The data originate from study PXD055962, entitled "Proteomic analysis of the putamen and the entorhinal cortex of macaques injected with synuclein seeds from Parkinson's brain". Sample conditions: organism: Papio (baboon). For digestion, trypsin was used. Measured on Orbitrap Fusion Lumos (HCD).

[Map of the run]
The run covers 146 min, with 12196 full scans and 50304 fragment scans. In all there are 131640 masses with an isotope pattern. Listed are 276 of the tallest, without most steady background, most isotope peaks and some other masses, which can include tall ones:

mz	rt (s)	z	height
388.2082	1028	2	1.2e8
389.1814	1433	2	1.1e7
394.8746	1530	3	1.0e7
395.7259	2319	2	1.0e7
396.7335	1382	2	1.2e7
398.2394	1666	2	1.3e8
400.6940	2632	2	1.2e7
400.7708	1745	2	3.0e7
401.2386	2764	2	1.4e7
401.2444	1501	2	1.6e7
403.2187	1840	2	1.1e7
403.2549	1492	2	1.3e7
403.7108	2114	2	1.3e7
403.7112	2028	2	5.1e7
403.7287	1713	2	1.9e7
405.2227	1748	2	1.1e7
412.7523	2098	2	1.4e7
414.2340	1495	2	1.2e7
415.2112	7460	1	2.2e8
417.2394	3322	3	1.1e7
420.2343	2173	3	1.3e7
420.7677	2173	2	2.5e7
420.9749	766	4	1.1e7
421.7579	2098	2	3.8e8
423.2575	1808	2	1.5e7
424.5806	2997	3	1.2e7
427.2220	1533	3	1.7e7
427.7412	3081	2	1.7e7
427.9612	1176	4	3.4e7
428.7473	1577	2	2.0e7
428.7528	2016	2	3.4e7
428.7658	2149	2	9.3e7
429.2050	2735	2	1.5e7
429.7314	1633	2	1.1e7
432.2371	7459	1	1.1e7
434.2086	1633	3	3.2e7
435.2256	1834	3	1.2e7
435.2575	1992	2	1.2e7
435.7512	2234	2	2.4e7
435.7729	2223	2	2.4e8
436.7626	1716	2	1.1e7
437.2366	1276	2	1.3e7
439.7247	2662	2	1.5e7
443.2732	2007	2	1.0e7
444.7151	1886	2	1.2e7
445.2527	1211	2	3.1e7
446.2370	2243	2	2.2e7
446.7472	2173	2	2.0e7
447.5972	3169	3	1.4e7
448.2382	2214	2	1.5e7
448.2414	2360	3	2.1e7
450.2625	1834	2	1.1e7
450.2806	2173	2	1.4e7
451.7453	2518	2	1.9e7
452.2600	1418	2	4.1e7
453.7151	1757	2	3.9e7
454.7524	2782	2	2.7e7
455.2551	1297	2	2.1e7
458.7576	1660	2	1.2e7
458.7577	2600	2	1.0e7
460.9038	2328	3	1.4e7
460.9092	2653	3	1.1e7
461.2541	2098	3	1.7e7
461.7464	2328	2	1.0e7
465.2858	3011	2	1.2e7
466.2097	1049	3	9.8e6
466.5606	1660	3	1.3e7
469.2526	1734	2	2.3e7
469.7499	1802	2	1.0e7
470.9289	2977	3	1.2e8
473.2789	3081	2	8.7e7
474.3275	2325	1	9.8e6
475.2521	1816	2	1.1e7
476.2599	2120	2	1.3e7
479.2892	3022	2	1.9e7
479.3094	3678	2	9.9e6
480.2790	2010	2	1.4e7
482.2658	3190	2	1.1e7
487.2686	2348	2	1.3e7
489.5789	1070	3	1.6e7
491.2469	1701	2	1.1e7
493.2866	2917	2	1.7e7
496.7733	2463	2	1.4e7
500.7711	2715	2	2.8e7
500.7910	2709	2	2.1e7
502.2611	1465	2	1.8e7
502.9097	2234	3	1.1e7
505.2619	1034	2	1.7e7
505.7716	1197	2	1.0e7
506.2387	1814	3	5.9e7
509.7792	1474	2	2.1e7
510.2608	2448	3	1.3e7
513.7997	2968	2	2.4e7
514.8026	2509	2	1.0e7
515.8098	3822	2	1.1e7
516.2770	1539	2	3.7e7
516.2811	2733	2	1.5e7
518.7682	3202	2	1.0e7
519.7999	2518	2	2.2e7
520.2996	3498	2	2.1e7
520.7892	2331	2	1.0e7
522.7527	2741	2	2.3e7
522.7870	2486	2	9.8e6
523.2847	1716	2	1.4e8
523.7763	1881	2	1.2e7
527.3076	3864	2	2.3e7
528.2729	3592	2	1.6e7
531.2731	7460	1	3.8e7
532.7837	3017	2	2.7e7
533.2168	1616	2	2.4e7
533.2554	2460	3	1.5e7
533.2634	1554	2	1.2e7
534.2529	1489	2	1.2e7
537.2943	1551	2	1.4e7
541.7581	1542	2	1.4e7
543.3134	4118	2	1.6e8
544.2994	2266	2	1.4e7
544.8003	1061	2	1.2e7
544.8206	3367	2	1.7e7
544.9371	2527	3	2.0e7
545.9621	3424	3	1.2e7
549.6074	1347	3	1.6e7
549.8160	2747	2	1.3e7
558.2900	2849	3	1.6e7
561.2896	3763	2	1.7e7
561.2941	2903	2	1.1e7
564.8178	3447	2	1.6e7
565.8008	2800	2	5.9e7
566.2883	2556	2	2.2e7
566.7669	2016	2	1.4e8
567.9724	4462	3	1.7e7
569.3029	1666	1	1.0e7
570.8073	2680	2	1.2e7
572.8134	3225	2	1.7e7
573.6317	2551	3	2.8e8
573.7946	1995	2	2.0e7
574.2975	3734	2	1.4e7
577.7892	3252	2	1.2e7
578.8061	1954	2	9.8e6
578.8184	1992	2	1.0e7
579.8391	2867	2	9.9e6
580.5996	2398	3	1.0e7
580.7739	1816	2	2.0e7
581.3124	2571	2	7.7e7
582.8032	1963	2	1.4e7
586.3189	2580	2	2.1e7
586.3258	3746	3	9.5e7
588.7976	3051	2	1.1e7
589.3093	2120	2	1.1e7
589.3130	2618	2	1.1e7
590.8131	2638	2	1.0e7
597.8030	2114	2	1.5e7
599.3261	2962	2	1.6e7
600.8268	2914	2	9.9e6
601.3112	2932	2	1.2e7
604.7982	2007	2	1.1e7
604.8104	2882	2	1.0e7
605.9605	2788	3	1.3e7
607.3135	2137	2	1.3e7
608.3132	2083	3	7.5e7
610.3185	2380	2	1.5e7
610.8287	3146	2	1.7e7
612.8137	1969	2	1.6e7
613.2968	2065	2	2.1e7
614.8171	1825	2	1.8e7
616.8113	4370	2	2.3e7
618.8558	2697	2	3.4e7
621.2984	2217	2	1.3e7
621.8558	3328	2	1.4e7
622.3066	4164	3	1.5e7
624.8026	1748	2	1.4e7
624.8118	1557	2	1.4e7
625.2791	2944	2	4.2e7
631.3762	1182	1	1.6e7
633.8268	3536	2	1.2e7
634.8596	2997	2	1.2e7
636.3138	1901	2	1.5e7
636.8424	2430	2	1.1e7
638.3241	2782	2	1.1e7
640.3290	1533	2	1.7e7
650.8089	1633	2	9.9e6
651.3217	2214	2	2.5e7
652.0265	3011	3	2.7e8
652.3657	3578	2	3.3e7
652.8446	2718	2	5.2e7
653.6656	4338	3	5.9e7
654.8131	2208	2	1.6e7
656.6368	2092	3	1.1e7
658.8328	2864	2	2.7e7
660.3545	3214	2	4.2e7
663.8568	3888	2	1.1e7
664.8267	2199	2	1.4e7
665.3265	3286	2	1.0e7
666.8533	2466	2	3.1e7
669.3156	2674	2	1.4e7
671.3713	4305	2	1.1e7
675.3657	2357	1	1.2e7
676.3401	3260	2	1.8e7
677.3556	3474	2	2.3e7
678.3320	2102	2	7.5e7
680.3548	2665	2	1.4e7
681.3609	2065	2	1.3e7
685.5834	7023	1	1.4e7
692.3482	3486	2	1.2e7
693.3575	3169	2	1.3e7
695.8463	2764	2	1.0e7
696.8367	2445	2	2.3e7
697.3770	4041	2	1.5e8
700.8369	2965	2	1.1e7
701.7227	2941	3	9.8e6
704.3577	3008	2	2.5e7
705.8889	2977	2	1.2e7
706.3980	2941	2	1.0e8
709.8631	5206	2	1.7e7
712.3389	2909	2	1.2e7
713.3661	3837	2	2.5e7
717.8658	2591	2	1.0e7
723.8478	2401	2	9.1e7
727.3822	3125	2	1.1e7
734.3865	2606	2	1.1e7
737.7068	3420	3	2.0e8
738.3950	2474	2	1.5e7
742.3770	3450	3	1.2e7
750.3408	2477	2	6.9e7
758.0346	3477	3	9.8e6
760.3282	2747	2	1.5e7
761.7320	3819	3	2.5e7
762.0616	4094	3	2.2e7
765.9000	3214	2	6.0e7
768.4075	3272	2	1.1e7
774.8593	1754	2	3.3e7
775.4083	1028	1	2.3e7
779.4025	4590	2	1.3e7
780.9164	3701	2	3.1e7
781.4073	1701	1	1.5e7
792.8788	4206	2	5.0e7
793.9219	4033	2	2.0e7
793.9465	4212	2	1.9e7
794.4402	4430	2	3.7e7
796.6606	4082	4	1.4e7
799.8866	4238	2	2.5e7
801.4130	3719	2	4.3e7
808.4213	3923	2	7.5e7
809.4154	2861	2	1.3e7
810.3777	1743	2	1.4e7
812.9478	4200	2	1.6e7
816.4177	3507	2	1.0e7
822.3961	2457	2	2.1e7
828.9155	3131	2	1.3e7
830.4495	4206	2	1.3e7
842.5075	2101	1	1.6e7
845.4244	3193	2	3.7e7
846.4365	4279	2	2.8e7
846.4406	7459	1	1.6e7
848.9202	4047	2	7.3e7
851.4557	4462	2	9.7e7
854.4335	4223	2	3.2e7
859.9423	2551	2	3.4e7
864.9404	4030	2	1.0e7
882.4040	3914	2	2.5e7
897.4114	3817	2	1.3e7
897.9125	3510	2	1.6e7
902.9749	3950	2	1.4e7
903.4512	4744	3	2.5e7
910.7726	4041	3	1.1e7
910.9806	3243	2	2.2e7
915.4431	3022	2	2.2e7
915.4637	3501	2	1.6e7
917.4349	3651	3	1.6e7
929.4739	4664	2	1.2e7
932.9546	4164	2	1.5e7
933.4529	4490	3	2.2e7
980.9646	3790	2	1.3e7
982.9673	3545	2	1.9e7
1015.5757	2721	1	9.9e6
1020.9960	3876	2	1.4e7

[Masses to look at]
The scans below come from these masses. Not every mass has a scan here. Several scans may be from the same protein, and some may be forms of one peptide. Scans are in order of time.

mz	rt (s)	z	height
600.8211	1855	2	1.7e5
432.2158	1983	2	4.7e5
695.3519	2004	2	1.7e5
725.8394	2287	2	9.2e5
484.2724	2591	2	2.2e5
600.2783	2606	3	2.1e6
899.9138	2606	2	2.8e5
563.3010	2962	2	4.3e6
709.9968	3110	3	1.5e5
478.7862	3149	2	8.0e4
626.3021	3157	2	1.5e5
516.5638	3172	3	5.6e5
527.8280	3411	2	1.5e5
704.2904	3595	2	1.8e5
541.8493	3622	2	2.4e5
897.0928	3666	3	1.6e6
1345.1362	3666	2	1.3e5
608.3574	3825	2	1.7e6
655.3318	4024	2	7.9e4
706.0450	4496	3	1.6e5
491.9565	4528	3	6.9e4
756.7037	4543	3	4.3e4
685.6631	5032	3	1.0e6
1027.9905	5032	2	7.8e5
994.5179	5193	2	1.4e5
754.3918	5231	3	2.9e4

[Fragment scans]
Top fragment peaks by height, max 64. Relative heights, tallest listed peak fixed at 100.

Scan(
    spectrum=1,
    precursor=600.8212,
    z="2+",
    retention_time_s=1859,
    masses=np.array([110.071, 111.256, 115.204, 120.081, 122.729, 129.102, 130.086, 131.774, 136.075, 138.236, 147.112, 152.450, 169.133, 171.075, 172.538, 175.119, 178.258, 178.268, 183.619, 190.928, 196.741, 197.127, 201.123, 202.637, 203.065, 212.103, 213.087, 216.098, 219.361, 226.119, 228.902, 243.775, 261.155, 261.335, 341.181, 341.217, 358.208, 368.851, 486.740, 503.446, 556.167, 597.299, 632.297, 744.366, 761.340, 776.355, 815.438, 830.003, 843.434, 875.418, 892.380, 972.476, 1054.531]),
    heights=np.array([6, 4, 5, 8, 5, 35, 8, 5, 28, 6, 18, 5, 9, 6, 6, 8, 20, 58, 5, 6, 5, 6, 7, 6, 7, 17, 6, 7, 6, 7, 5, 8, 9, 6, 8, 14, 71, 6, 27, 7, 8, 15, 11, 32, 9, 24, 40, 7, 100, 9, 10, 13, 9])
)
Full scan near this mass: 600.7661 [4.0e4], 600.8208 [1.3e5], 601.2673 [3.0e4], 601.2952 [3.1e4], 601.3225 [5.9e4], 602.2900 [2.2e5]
Putative peptide: RVEPDFVPNK (confidence 99%)
Protein: Serine/threonine-protein kinase 32C (STK32C, A0A096NSV8, Papio anubis)
Matched peaks:
| m/z | ion |
|---|---|
| 120.081 | imm F |
| 129.102 | y1-H2O |
| 130.086 | y1-NH3 |
| 147.112 | y1 |
| 261.155 | y2 |
| 341.181 | y3-NH3 |
| 358.208 | y3 |
| 597.299 | b5 |
| 744.366 | b6 |
| 815.438 | a7 |
| 843.434 | b7 |
| 1054.531 | b9 |

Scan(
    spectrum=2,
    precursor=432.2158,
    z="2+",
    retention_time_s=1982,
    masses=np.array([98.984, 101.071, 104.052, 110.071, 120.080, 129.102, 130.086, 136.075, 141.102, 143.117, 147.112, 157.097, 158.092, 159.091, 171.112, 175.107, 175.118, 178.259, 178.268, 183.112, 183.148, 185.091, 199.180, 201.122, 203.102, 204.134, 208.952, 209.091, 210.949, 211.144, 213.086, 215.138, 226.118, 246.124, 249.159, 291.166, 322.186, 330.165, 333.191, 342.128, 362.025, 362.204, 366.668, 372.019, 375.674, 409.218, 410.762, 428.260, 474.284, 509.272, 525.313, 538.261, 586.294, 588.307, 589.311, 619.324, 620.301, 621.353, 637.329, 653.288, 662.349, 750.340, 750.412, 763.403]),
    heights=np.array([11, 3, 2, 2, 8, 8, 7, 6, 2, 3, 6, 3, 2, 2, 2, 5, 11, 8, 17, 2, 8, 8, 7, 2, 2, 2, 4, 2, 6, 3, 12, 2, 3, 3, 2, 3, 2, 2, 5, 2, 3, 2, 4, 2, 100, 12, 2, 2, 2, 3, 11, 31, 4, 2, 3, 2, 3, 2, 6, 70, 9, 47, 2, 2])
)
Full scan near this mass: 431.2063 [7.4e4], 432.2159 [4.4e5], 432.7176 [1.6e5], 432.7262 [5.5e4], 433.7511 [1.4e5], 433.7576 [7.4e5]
Putative peptide: LPDESFR (confidence 99%)
Protein: Calcium-transporting ATPase (ATP2B2, A0A2I3LLL0, Papio anubis)
Matched peaks:
| m/z | ion |
|---|---|
| 120.080 | imm F |
| 158.092 | y1-NH3 |
| 175.118 | y1 |
| 183.148 | a2 |
| 185.091 | internal-PD-CO |
| 211.144 | b2 |
| 213.086 | internal-PD |
| 322.186 | y2 |
| 342.128 | internal-PDE |
| 366.668 | y6-H2O^2 |
| 375.674 | y6^2 |
| 409.218 | y3 |
| 538.261 | y4 |
| 653.288 | y5 |
| 750.340 | y6 |
Probable second peptide in the scan: IIQFASGK (2+, m/z 432.25): y1 147.112, y2 204.134, y3 291.166, y4 362.204, y5 509.272, y6 637.329, y7 750.412

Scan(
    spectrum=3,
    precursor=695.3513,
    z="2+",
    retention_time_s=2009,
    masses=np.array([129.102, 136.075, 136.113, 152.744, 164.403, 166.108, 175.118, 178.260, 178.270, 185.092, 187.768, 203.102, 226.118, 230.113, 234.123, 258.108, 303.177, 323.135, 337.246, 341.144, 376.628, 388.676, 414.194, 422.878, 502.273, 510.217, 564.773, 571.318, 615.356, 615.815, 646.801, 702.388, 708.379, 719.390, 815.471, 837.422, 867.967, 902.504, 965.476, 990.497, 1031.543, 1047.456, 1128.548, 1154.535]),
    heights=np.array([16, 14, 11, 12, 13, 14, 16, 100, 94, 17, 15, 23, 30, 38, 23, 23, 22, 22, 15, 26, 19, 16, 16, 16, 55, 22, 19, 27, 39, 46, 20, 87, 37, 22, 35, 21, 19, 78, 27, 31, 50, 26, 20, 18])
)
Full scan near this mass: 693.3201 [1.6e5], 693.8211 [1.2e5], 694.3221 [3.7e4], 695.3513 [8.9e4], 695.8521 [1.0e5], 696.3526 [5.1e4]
Putative peptide: ETQESLSLAQQR (confidence 99%)
Protein: PTPRF interacting protein alpha 2 (PPFIA2, A0A2I3LWT9, Papio anubis)
Matched peaks:
| m/z | ion |
|---|---|
| 175.118 | y1 |
| 203.102 | a2 |
| 303.177 | y2 |
| 341.144 | b3-H2O |
| 502.273 | y4 |
| 615.356 | y5 |
| 702.388 | y6 |
| 815.471 | y7 |
| 902.504 | y8 |
| 1031.543 | y9 |

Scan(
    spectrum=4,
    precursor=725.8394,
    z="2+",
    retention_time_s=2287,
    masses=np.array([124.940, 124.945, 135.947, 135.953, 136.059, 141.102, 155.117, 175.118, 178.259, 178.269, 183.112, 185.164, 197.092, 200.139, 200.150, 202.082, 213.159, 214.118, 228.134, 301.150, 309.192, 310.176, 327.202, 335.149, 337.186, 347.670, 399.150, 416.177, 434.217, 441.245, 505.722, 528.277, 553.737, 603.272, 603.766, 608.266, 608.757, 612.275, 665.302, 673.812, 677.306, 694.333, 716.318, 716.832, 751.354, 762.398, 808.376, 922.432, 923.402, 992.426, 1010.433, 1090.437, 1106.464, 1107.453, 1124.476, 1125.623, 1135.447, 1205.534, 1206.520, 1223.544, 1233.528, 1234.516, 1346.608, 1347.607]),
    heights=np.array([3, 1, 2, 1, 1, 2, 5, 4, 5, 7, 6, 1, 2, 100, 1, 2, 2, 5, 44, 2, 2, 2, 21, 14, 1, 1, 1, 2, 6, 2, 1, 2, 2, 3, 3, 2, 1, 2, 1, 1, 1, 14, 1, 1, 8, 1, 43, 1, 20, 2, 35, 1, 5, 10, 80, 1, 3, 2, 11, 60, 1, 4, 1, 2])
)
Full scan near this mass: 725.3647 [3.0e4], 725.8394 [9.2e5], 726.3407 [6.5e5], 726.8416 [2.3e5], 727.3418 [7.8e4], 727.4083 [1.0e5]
Putative peptide: NIVNSDGGPYVC(cam)R (confidence 99%)
Protein: Neural cell adhesion molecule 2 (NCAM2, A0A096NAB5, Papio anubis)
Matched peaks:
| m/z | ion |
|---|---|
| 175.118 | y1 |
| 185.164 | internal-IV-CO |
| 200.139 | a2 |
| 202.082 | internal-NS |
| 213.159 | internal-IV |
| 214.118 | internal-VN |
| 228.134 | b2 |
| 301.150 | internal-VNS |
| 309.192 | b3-H2O |
| 310.176 | b3-NH3 |
| 327.202 | b3 |
| 335.149 | y2 |
| 416.177 | internal-VNSD |
| 434.217 | y3 |
| 441.245 | b4 |
| 505.722 | y9^2 |
| 528.277 | b5 |
| 553.737 | y10-H2O^2 |
| 603.272 | y11-H2O^2 |
| 603.766 | y11-NH3^2 |
| 612.275 | y11^2 |
| 677.306 | y5-NH3 |
| 694.333 | y5 |
| 716.832 | parent-H2O^2 |
| 751.354 | y6 |
| 808.376 | y7 |
| 923.402 | y8 |
| 992.426 | y9-H2O |
| 1010.433 | y9 |
| 1106.464 | y10-H2O |
| 1107.453 | y10-NH3 |
| 1124.476 | y10 |
| 1205.534 | y11-H2O |
| 1206.520 | y11-NH3 |
| 1223.544 | y11 |

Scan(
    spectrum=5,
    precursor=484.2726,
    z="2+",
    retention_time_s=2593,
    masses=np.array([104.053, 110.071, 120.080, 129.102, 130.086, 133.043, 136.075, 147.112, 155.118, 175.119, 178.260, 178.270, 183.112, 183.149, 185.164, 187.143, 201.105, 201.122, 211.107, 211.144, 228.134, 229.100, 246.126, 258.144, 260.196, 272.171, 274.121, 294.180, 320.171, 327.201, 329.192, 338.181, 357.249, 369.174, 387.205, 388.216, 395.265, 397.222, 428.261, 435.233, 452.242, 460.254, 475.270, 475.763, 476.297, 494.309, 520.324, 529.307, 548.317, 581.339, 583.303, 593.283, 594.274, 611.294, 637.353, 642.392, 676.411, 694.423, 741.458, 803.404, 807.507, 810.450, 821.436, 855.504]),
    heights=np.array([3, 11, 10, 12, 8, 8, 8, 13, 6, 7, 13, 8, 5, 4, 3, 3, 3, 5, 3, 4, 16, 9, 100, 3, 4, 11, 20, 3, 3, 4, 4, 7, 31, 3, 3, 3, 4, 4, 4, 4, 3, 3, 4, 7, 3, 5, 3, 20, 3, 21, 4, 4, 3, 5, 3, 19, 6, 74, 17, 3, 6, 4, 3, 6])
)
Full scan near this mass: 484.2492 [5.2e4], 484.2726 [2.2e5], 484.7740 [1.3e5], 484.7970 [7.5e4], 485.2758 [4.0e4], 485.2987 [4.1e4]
Putative peptide: C(cam)ILSHPIK (confidence 99%)
Protein: Rab GDP dissociation inhibitor (GDI1, A0A2I3M2R1, Papio anubis)
Matched peaks:
| m/z | ion |
|---|---|
| 110.071 | imm H |
| 129.102 | y1-H2O |
| 130.086 | y1-NH3 |
| 133.043 | a1 |
| 147.112 | y1 |
| 183.112 | internal-LS-H2O |
| 183.149 | internal-PI-CO |
| 201.122 | internal-LS |
| 211.144 | internal-PI |
| 246.126 | a2 |
| 260.196 | y2 |
| 274.121 | b2 |
| 320.171 | internal-LSH-H2O |
| 338.181 | internal-LSH |
| 357.249 | y3 |
| 387.205 | b3 |
| 435.233 | internal-LSHP |
| 475.270 | parent-H2O^2 |
| 475.763 | parent-NH3^2 |
| 476.297 | y4-H2O |
| 494.309 | y4 |
| 581.339 | y5 |
| 583.303 | a5 |
| 593.283 | b5-H2O |
| 611.294 | b5 |
| 676.411 | y6-H2O |
| 694.423 | y6 |
| 807.507 | y7 |
| 821.436 | b7 |

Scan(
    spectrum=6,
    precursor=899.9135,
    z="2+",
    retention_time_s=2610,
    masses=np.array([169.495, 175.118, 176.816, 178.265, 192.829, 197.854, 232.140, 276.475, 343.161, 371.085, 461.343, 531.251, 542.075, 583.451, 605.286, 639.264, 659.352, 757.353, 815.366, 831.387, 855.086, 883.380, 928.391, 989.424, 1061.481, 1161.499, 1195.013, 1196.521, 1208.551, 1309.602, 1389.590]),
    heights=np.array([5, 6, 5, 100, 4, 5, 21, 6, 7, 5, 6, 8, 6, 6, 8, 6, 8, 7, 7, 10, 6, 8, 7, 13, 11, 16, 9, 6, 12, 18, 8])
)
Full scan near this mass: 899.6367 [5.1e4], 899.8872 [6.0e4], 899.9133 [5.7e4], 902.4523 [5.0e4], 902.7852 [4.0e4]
Putative peptide: AVDGFTFTEGDKSPDGR (confidence 99%)
Protein: Neural cell adhesion molecule 2 (NCAM2, A0A096NAB5, Papio anubis)
Matched peaks:
| m/z | ion |
|---|---|
| 175.118 | y1 |
| 232.140 | y2 |
| 343.161 | b4 |
| 531.251 | y5 |
| 659.352 | y6 |
| 757.353 | y14^2 |
| 831.387 | y8 |
| 1061.481 | y10 |
| 1208.551 | y11 |
| 1309.602 | y12 |

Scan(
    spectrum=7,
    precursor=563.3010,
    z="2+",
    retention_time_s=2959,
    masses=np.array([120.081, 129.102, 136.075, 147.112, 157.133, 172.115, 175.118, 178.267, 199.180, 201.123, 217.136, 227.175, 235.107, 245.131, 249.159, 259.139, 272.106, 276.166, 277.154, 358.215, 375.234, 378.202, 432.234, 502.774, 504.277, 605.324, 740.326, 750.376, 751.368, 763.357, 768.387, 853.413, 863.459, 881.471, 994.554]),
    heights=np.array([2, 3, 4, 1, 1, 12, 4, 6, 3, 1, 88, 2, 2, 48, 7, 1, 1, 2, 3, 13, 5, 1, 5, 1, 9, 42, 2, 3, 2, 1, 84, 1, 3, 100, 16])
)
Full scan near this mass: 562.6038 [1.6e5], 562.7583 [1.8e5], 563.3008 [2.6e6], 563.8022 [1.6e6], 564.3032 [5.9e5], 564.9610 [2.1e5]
Putative peptide: MLLYTEVTR (confidence 99%)
Protein: Rab GDP dissociation inhibitor (GDI1, A0A2I3M2R1, Papio anubis)
Matched peaks:
| m/z | ion |
|---|---|
| 136.075 | imm Y |
| 175.118 | y1 |
| 199.180 | internal-LL-CO |
| 201.123 | internal-VT |
| 217.136 | a2 |
| 227.175 | internal-LL |
| 245.131 | b2 |
| 249.159 | internal-LY-CO |
| 259.139 | y2-NH3 |
| 276.166 | y2 |
| 277.154 | internal-LY |
| 358.215 | b3 |
| 375.234 | y3 |
| 378.202 | internal-LYT |
| 432.234 | y7-H2O^2 |
| 504.277 | y4 |
| 605.324 | y5 |
| 750.376 | y6-H2O |
| 751.368 | b6 |
| 768.387 | y6 |
| 863.459 | y7-H2O |
| 881.471 | y7 |
| 994.554 | y8 |

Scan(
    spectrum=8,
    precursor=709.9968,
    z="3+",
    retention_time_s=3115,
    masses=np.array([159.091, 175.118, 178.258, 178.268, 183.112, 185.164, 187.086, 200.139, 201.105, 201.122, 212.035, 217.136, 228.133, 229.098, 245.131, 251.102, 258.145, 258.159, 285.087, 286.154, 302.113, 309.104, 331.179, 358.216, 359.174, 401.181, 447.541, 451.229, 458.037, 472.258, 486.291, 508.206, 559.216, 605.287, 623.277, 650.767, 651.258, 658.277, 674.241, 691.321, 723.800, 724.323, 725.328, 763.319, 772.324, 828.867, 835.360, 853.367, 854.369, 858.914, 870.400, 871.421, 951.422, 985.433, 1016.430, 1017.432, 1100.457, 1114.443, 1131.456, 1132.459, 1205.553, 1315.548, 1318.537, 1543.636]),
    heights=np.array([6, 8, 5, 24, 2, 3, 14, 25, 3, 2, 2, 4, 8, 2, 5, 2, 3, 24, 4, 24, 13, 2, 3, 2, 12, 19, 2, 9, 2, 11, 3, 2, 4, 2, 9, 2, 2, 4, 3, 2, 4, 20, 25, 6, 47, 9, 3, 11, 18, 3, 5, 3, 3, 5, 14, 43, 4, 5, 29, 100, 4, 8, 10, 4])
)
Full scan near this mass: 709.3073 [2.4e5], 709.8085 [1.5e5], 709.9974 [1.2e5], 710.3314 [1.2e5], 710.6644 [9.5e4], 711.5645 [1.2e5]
Putative peptide: NIMLLPMGSADDGAHSQNEK (confidence 99%)
Protein: Cytosolic non-specific dipeptidase (CNDP1, A0A8J8XMP2, Papio anubis)
Matched peaks:
| m/z | ion |
|---|---|
| 200.139 | a2 |
| 228.133 | b2 |
| 258.145 | y2-H2O |
| 331.179 | a3 |
| 358.216 | internal-IML |
| 359.174 | b3 |
| 472.258 | b4 |
| 559.216 | internal-PMGSAD |
| 605.287 | y5 |
| 658.277 | y13^2 |
| 723.800 | y14^2 |
| 763.319 | y15-H2O^2 |
| 772.324 | y15^2 |
| 828.867 | y16^2 |
| 870.400 | y8 |
| 985.433 | y9 |
| 1100.457 | y10 |
| 1315.548 | y13 |
| 1543.636 | y15 |
Probable second peptide in the scan: VWDYETGDFER (2+, m/z 708.81): y1 175.118, b2 286.154, b3 401.181, y3 451.229, y5 623.277, y6 724.323, y7 853.367, y8 1016.430, y9 1131.456

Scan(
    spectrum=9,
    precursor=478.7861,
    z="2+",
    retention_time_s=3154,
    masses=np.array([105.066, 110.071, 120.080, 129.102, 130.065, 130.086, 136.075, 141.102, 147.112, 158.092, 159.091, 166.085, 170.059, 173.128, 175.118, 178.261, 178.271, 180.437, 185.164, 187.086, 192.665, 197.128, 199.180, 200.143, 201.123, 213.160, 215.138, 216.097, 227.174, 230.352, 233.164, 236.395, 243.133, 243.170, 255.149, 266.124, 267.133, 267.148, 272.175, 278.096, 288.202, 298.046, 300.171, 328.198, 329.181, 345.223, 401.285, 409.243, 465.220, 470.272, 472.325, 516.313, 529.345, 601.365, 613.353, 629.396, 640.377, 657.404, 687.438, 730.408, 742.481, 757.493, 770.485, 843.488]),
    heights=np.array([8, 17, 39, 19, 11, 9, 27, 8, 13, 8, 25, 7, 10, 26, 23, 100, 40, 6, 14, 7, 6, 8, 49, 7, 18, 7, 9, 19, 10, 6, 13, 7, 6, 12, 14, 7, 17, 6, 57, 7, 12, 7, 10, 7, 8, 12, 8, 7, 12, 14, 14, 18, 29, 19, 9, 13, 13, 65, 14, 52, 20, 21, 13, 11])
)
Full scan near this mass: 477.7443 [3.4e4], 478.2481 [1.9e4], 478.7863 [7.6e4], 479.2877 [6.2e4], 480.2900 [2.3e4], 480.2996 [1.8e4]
Putative peptide: WIQAIGLR (confidence 99%)
Protein: PTPRF interacting protein alpha 2 (PPFIA2, A0A2I3LWT9, Papio anubis)
Matched peaks:
| m/z | ion |
|---|---|
| 158.092 | y1-NH3 |
| 159.091 | imm W |
| 175.118 | y1 |
| 272.175 | a2 |
| 288.202 | y2 |
| 300.171 | b2 |
| 328.198 | y3-NH3 |
| 345.223 | y3 |
| 470.272 | parent-NH3^2 |
| 529.345 | y5 |
| 640.377 | y6-NH3 |
| 657.404 | y6 |
| 770.485 | y7 |

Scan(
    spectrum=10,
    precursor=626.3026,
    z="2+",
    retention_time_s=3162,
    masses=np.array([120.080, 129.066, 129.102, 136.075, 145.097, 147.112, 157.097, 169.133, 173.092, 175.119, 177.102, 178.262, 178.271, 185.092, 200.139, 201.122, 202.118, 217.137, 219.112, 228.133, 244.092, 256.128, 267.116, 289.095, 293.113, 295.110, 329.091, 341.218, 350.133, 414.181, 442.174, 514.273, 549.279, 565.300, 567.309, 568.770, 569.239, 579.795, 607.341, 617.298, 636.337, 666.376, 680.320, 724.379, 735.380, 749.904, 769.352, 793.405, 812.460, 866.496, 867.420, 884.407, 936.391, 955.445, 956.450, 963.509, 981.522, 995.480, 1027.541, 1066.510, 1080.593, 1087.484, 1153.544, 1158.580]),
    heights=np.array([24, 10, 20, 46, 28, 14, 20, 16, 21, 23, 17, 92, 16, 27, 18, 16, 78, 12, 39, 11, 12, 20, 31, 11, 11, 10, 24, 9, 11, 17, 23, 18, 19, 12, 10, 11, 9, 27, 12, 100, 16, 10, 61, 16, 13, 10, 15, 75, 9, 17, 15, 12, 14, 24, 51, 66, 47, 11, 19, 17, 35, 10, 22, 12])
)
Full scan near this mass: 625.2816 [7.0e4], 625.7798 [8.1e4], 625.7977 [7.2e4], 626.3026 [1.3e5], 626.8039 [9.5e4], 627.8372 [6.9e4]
Putative peptide: QC(cam)GLLMC(cam)ITR (confidence 99%)
Protein: Neural cell adhesion molecule 2 (NCAM2, A0A096NAB5, Papio anubis)
Matched peaks:
| m/z | ion |
|---|---|
| 175.119 | y1 |
| 289.095 | b2 |
| 329.091 | b3-NH3 |
| 442.174 | b4-NH3 |
| 549.279 | y4 |
| 617.298 | parent-H2O^2 |
| 680.320 | y5 |
| 793.405 | y6 |
| 963.509 | y8 |

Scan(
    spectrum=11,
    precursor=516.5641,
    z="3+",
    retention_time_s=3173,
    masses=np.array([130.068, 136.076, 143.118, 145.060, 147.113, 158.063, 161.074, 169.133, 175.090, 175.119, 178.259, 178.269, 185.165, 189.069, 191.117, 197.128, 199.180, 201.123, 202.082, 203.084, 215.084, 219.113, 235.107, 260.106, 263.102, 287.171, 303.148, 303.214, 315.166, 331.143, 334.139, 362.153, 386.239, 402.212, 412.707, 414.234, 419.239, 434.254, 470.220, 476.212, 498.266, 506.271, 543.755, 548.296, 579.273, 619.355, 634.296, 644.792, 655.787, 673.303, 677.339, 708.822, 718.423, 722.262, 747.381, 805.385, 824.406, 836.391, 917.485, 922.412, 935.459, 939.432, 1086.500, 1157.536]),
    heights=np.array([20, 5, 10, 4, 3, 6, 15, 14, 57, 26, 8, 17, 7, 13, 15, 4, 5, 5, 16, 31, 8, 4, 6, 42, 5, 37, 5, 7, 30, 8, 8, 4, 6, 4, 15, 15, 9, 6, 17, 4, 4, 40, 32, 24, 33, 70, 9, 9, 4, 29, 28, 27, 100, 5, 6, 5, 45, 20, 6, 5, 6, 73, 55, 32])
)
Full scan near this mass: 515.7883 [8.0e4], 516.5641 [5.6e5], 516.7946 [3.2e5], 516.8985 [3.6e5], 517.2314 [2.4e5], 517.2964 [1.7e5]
Putative peptide: MAGMAFDFENMKR (confidence 99%)
Protein: Rab GDP dissociation inhibitor (GDI1, A0A2I3M2R1, Papio anubis)
Matched peaks:
| m/z | ion |
|---|---|
| 161.074 | internal-GM-CO |
| 175.090 | a2 |
| 175.119 | y1 |
| 189.069 | internal-GM |
| 191.117 | internal-AF-CO |
| 203.084 | b2 |
| 219.113 | internal-AF |
| 235.107 | internal-FD-CO |
| 260.106 | b3 |
| 263.102 | internal-FD |
| 303.214 | y2 |
| 331.143 | internal-AGMA |
| 334.139 | internal-AFD |
| 412.707 | y6^2 |
| 434.254 | y3 |
| 470.220 | y7^2 |
| 543.755 | y8^2 |
| 548.296 | y4 |
| 579.273 | y9^2 |
| 644.792 | y10^2 |
| 673.303 | y11^2 |
| 677.339 | y5 |
| 708.822 | y12^2 |
| 824.406 | y6 |
| 922.412 | y7-NH3 |
| 939.432 | y7 |
| 1086.500 | y8 |
| 1157.536 | y9 |

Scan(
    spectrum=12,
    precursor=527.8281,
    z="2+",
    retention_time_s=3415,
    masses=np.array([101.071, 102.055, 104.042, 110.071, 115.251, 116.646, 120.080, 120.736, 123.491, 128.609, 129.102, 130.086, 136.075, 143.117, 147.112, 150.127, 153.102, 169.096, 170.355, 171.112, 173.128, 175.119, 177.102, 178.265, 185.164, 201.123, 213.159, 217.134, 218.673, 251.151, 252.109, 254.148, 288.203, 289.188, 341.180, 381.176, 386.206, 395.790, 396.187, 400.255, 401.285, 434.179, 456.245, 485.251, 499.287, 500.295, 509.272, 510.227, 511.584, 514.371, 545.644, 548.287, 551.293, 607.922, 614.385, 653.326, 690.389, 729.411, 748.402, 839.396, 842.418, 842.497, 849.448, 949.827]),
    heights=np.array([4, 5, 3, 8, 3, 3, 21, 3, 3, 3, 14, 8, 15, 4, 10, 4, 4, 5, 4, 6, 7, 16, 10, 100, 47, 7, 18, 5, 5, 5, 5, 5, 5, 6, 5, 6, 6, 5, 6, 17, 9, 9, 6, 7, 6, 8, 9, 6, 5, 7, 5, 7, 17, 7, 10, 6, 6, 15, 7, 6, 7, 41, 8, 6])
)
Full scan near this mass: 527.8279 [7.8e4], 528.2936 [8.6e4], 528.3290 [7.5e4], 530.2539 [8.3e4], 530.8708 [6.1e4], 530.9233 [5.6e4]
Putative peptide: LVLDTLPGVK (confidence 99%)
Protein: Regulator of G-protein signaling 14 (RGS14, A0A2I3LS07, Papio anubis)
Matched peaks:
| m/z | ion |
|---|---|
| 129.102 | y1-H2O |
| 130.086 | y1-NH3 |
| 147.112 | y1 |
| 185.164 | a2 |
| 213.159 | b2 |
| 254.148 | internal-PGV |
| 400.255 | y4 |
| 614.385 | y6 |
| 729.411 | y7 |
| 842.497 | y8 |

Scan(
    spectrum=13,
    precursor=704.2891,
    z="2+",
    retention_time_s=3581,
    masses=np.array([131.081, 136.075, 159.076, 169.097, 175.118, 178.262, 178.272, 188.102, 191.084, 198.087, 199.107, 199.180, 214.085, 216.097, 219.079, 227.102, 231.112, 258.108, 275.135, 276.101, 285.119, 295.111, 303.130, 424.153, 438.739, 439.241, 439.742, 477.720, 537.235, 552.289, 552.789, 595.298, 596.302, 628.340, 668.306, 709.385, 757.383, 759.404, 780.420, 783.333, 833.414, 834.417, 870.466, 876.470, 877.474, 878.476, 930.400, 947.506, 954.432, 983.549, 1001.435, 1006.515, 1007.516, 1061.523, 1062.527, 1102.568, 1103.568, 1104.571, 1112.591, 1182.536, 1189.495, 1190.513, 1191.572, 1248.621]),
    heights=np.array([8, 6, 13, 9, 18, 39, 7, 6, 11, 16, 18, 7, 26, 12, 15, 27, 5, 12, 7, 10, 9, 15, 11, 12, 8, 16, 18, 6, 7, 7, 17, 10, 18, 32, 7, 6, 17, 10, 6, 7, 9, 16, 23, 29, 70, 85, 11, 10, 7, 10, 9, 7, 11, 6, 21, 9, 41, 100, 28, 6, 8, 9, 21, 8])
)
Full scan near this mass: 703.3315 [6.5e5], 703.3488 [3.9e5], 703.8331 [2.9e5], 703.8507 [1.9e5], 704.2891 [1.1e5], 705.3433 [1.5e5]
Putative peptide: M(ox)AGMAFDFENMK (confidence 90%)
Protein: Rab GDP dissociation inhibitor (GDI1, A0A2I3M2R1, Papio anubis)
Matched peaks:
| m/z | ion |
|---|---|
| 191.084 | a2 |
| 219.079 | b2 |
| 276.101 | b3 |
| 668.306 | y5 |
| 783.333 | y6 |
| 930.400 | y7 |
| 1001.435 | y8 |
| 1189.495 | y10 |
Probable second peptide in the scan: ASGSPEPAISWFR (2+, m/z 702.85): b2 159.076, y1 175.118, b3 216.097, b4 303.130, y4 595.298, y7 876.470, y9 1102.568

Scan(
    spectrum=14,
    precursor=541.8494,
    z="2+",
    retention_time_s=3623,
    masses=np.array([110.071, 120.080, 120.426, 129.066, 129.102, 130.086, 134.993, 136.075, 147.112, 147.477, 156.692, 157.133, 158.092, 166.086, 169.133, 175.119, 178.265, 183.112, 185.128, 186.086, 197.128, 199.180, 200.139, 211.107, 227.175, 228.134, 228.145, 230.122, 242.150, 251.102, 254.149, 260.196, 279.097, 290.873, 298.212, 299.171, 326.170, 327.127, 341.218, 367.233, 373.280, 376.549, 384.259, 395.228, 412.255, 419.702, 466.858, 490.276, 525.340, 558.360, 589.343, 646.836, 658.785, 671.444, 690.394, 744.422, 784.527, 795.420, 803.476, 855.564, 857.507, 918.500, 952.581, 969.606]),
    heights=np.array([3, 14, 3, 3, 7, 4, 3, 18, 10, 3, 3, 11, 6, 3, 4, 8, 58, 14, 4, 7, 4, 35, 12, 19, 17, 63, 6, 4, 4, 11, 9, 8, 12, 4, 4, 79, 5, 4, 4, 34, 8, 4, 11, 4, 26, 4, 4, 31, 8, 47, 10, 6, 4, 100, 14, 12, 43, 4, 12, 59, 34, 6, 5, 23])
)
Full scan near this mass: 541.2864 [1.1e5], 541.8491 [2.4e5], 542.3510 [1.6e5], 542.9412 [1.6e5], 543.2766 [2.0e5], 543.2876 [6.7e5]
Putative peptide: LNAILGQIIK (confidence 99%)
Protein: Glutamate receptor (GRIA1, A0A096NGI9, Papio anubis)
Matched peaks:
| m/z | ion |
|---|---|
| 129.102 | y1-H2O |
| 130.086 | y1-NH3 |
| 147.112 | y1 |
| 157.133 | internal-AI-CO |
| 158.092 | internal-NA-CO |
| 185.128 | internal-AI |
| 186.086 | internal-NA |
| 199.180 | internal-IL-CO |
| 200.139 | a2 |
| 211.107 | b2-NH3 |
| 227.175 | internal-IL |
| 228.134 | b2 |
| 242.150 | internal-QI |
| 260.196 | y2 |
| 298.212 | internal-AIL |
| 299.171 | b3 |
| 373.280 | y3 |
| 384.259 | a4 |
| 395.228 | b4-NH3 |
| 412.255 | b4 |
| 525.340 | b5 |
| 558.360 | y5 |
| 671.444 | y6 |
| 784.527 | y7 |
| 855.564 | y8 |
| 952.581 | y9-NH3 |
| 969.606 | y9 |

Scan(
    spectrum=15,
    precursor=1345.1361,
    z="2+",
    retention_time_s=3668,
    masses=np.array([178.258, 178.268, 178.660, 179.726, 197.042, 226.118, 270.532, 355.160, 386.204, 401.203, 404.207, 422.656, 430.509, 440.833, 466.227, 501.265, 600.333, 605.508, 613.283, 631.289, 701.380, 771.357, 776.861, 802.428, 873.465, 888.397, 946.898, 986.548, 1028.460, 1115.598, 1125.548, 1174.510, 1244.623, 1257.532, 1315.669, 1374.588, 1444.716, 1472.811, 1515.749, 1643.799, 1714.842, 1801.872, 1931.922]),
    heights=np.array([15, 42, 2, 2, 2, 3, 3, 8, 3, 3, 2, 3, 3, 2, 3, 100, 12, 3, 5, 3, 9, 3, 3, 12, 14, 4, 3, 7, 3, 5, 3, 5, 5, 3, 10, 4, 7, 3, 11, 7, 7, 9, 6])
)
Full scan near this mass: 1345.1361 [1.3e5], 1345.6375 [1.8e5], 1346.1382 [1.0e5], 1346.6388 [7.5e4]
Putative peptide: IGTETEGAESAQAEAEELATTVPQEK (confidence 99%)
Protein: Amphiphysin (AMPH, A0A8I5NPU8, Papio anubis)
Matched peaks:
| m/z | ion |
|---|---|
| 226.118 | internal-PQ |
| 355.160 | internal-PQE |
| 386.204 | y3-H2O |
| 401.203 | b4 |
| 404.207 | y3 |
| 501.265 | y4 |
| 600.333 | y5 |
| 613.283 | b6-H2O |
| 631.289 | b6 |
| 701.380 | y6 |
| 802.428 | y7 |
| 873.465 | y8 |
| 888.397 | b9 |
| 986.548 | y9 |
| 1028.460 | b11-H2O |
| 1115.598 | y10 |
| 1174.510 | b12 |
| 1244.623 | y11 |
| 1315.669 | y12 |
| 1374.588 | b14 |
| 1444.716 | y13 |
| 1515.749 | y14 |
| 1643.799 | y15 |
| 1714.842 | y16 |
| 1801.872 | y17 |

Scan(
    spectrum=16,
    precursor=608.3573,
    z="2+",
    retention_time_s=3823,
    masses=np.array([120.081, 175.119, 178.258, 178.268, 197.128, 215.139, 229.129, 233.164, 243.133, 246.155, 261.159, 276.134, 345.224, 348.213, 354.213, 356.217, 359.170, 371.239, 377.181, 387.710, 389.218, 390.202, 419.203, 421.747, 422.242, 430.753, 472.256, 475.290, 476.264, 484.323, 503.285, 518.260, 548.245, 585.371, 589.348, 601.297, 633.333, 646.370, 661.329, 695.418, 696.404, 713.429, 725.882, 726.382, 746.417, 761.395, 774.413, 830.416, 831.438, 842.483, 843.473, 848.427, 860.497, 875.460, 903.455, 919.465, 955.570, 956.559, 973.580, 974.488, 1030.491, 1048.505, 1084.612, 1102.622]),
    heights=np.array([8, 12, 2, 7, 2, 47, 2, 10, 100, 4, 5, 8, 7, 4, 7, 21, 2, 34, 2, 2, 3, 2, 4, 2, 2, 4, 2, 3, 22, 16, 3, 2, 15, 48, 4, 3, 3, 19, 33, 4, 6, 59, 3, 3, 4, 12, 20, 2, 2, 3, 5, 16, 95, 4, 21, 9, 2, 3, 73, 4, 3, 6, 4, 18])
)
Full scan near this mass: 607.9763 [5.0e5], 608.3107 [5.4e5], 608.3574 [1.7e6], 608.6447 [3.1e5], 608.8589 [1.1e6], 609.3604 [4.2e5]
Putative peptide: IEIFQTLPVR (confidence 99%)
Protein: Neural cell adhesion molecule 2 (NCAM2, A0A096NAB5, Papio anubis)
Matched peaks:
| m/z | ion |
|---|---|
| 120.081 | imm F |
| 175.119 | y1 |
| 197.128 | internal-PV |
| 215.139 | a2 |
| 233.164 | internal-IF-CO |
| 243.133 | b2 |
| 261.159 | internal-IF |
| 276.134 | internal-FQ |
| 348.213 | y6-H2O^2 |
| 354.213 | y3-NH3 |
| 356.217 | b3 |
| 359.170 | internal-FQT-H2O |
| 371.239 | y3 |
| 377.181 | internal-FQT |
| 389.218 | internal-IFQ |
| 390.202 | internal-EIF |
| 421.747 | y7-H2O^2 |
| 422.242 | y7-NH3^2 |
| 430.753 | y7^2 |
| 475.290 | a4 |
| 484.323 | y4 |
| 503.285 | b4 |
| 518.260 | internal-EIFQ |
| 585.371 | y5 |
| 695.418 | y6-H2O |
| 696.404 | y6-NH3 |
| 713.429 | y6 |
| 842.483 | y7-H2O |
| 843.473 | y7-NH3 |
| 860.497 | y7 |
| 955.570 | y8-H2O |
| 956.559 | y8-NH3 |
| 973.580 | y8 |
| 1084.612 | y9-H2O |
| 1102.622 | y9 |
Probable second peptide in the scan: RFDEILEASDGIMVAR (3+, m/z 607.98): y2 246.155, y3 345.224, b3 419.203, y4 476.264, b4 548.245, y5 589.348, y6 646.370, b5 661.329, y7 761.395, b6 774.413, y8 848.427, b7 903.455, y9 919.465, b8 974.488, y10 1048.505

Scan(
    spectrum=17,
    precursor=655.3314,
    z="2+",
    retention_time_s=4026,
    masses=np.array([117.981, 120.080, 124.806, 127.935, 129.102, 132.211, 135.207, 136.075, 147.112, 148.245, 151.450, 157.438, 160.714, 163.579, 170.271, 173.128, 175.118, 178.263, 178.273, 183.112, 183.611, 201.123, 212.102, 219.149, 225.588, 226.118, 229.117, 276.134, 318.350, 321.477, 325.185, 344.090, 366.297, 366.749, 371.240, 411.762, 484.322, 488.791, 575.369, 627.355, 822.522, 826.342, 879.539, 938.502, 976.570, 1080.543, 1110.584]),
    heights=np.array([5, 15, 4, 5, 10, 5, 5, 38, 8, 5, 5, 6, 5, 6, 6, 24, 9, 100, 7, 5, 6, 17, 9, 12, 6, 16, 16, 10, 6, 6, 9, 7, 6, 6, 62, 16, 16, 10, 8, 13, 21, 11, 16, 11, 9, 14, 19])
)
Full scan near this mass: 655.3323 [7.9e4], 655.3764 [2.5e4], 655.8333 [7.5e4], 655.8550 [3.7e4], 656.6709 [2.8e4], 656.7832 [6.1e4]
Putative peptide: no peptide assigned

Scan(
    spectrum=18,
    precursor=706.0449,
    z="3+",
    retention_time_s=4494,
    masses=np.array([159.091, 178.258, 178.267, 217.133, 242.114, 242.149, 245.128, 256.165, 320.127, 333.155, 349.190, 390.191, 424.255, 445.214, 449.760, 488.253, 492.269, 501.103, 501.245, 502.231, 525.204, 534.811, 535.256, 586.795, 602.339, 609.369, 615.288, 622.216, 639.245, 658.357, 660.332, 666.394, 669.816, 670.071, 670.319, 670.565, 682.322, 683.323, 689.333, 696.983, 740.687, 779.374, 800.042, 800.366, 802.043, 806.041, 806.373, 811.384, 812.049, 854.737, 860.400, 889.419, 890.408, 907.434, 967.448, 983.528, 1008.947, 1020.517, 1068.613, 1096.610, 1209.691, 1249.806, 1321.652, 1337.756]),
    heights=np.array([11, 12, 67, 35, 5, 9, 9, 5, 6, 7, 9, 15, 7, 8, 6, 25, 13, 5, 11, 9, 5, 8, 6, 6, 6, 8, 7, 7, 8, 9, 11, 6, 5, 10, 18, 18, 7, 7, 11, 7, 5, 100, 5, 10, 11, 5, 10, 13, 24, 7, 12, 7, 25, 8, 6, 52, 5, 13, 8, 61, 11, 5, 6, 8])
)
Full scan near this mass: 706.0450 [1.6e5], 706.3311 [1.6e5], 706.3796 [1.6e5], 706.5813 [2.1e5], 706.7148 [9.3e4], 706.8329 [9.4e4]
Putative peptide: KGPNIVGPYGLLQPFADAMK (confidence 90%)
Protein: NADH-ubiquinone oxidoreductase chain 1 (ND1, K9MVJ3, Papio anubis)
Matched peaks:
| m/z | ion |
|---|---|
| 217.133 | internal-PF-CO |
| 242.149 | internal-LQ |
| 245.128 | internal-PF |
| 333.155 | y6-NH3^2 |
| 349.190 | y3 |
| 390.191 | y7^2 |
| 424.255 | internal-PNIV |
| 445.214 | y8-H2O^2 |
| 492.269 | b10^2 |
| 502.231 | internal-PFADA |
| 535.256 | y5 |
| 609.369 | b6 |
| 666.394 | b7 |
| 682.322 | y6 |
| 779.374 | y7 |
| 889.419 | y8-H2O |
| 890.408 | y8-NH3 |
| 907.434 | y8 |
| 983.528 | b10 |
| 1020.517 | y9 |
| 1068.613 | a11 |
| 1096.610 | b11 |
| 1209.691 | b12 |
| 1337.756 | b13 |

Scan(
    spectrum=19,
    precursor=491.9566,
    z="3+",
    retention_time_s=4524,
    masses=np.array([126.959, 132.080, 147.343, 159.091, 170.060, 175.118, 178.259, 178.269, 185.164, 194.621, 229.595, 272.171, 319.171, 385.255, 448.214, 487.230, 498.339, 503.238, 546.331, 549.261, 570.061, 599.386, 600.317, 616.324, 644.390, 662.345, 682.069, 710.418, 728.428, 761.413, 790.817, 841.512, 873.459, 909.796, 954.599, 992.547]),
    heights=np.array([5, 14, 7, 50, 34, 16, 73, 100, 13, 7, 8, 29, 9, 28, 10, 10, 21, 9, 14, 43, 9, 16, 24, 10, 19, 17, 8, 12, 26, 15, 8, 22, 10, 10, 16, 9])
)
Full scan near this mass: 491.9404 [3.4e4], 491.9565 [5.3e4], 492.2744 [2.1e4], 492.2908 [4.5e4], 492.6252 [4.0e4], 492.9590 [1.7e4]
Putative peptide: WPVHLLETLLPR (confidence 99%)
Protein: Alpha-1,4 glucan phosphorylase (PYGM, B0CM64, Papio anubis)
Matched peaks:
| m/z | ion |
|---|---|
| 159.091 | imm W |
| 175.118 | y1 |
| 272.171 | y2 |
| 385.255 | y3 |
| 498.339 | y4 |
| 546.331 | y9^2 |
| 599.386 | y5 |
| 644.390 | y11^2 |
| 710.418 | y6-H2O |
| 728.428 | y6 |
| 841.512 | y7 |
| 954.599 | y8 |

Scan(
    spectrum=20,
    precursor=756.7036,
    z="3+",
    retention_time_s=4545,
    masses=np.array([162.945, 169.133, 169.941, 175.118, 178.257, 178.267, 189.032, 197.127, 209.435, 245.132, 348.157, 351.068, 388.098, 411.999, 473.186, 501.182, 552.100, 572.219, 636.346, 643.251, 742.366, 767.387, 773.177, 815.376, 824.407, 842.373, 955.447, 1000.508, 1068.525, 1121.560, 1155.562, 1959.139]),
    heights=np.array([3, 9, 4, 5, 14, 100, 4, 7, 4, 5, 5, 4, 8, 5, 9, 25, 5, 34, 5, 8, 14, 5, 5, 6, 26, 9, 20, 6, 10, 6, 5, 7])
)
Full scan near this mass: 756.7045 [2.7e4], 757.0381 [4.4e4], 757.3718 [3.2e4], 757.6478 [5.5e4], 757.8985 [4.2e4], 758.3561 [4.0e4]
Putative peptide: VPSTETEALASNLMGMFEK(cam)R (confidence 35%) / VPSTETEALASNLMGMFE(cam)KR (confidence 5%)
Protein: Rab GDP dissociation inhibitor (GDI1, A0A2I3M2R1, Papio anubis), if the peptide is right
Matched peaks (best match):
| m/z | ion |
|---|---|
| 169.133 | a2 |
| 175.118 | y1 |
| 197.127 | b2 |
| 636.346 | y4 |
| 767.387 | y5 |
| 815.376 | b8 |
| 824.407 | y6 |
| 955.447 | y7 |
| 1068.525 | y8 |

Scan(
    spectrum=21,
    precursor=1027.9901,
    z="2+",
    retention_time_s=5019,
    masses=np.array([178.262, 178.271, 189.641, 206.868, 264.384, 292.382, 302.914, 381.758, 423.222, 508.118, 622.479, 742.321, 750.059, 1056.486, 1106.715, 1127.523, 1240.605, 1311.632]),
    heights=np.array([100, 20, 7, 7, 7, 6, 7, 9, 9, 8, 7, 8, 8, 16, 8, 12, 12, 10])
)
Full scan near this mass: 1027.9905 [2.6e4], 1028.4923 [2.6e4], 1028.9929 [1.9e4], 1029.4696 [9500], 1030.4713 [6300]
Putative peptide: VPSTETEALASNLMGMFEK (confidence 90%)
Protein: Rab GDP dissociation inhibitor (GDI1, A0A2I3M2R1, Papio anubis)
Matched peaks:
| m/z | ion |
|---|---|
| 423.222 | y3 |
| 742.321 | y6 |
| 1056.486 | y9 |
| 1127.523 | y10 |
| 1240.605 | y11 |
| 1311.632 | y12 |

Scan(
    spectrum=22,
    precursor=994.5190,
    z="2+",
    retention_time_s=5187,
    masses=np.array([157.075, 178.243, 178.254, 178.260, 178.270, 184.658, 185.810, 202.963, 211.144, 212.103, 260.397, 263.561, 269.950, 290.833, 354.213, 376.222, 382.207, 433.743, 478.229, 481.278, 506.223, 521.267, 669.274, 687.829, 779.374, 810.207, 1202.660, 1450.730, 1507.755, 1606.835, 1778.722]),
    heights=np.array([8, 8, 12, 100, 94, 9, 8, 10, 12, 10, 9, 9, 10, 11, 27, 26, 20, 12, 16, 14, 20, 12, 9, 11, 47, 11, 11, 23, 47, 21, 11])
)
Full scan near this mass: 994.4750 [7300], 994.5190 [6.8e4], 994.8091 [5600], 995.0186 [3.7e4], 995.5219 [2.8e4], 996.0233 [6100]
Putative peptide: GPNIVGPYGLLQPFADAMK (confidence 60%)
Protein: NADH-ubiquinone oxidoreductase chain 1 (ND1, K9MVJ3, Papio anubis), if the peptide is right
Matched peaks:
| m/z | ion |
|---|---|
| 354.213 | a4 |
| 382.207 | b4 |
| 481.278 | b5 |
| 521.267 | b6-NH3 |
| 779.374 | y7 |
| 1450.730 | y13 |
| 1507.755 | y14 |
| 1606.835 | y15 |

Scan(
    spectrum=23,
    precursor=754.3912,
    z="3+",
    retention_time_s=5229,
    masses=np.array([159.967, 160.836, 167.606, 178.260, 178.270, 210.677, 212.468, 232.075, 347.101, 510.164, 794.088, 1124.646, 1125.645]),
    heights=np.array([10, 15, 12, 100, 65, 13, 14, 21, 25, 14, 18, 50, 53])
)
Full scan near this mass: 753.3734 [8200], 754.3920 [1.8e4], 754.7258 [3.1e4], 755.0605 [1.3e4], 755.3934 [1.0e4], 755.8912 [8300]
Putative peptide: AC(cam)DYITSNVLPLLLEQFHK (confidence 60%)
Protein: MMS19 nucleotide excision repair protein (MMS19, A0A096P611, Papio anubis), if the peptide is right
Matched peaks:
| m/z | ion |
|---|---|
| 232.075 | b2 |
| 347.101 | b3 |
| 510.164 | b4 |
| 1124.646 | y9 |
| 1125.645 | y9+i |

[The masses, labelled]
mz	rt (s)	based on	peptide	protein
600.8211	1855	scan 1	RVEPDFVPNK	STK32C
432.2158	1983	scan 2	LPDESFR	ATP2B2
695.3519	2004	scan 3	ETQESLSLAQQR	PPFIA2
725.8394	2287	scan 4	NIVNSDGGPYVC(cam)R	NCAM2
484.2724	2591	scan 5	C(cam)ILSHPIK	GDI1
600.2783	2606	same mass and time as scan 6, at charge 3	AVDGFTFTEGDKSPDGR	NCAM2
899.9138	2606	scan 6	AVDGFTFTEGDKSPDGR	NCAM2
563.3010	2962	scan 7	MLLYTEVTR	GDI1
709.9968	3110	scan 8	NIMLLPMGSADDGAHSQNEK	CNDP1
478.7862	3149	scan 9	WIQAIGLR	PPFIA2
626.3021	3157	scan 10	QC(cam)GLLMC(cam)ITR	NCAM2
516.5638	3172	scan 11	MAGMAFDFENMKR	GDI1
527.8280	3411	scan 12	LVLDTLPGVK	RGS14
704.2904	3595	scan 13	M(ox)AGMAFDFENMK	GDI1
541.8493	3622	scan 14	LNAILGQIIK	GRIA1
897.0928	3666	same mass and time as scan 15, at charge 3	IGTETEGAESAQAEAEELATTVPQEK	AMPH
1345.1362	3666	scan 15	IGTETEGAESAQAEAEELATTVPQEK	AMPH
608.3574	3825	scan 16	IEIFQTLPVR	NCAM2
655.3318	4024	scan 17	not assigned	-
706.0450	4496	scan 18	KGPNIVGPYGLLQPFADAMK	ND1
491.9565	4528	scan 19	WPVHLLETLLPR	PYGM
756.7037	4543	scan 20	VPSTETEALASNLMGMFEK(cam)R (only a guess)	GDI1, if the peptide is right
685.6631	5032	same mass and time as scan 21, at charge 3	VPSTETEALASNLMGMFEK	GDI1
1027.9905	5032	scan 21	VPSTETEALASNLMGMFEK	GDI1
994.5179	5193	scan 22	GPNIVGPYGLLQPFADAMK (uncertain)	ND1, if the peptide is right
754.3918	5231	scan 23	AC(cam)DYITSNVLPLLLEQFHK (uncertain)	MMS19, if the peptide is right

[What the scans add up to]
- Scans 3 and 9: 2 peptides of PTPRF interacting protein alpha 2 (PPFIA2, A0A2I3LWT9, Papio anubis). These scans cover residues 51-62 and 1116-1123 of its 1257 residues.
- Scans 4, 6, 10 and 16: 4 peptides of Neural cell adhesion molecule 2 (NCAM2, A0A096NAB5, Papio anubis). These scans cover residues 270-282, 337-353, 583-592 and 728-737 of its 837 residues.
- Scans 5, 7, 11, 13 and 21: 5 peptides of Rab GDP dissociation inhibitor (GDI1, A0A2I3M2R1, Papio anubis). These scans cover residues 90-98, 119-137, 302-309 and 454-466 of its 477 residues. Scan 20 may belong here too.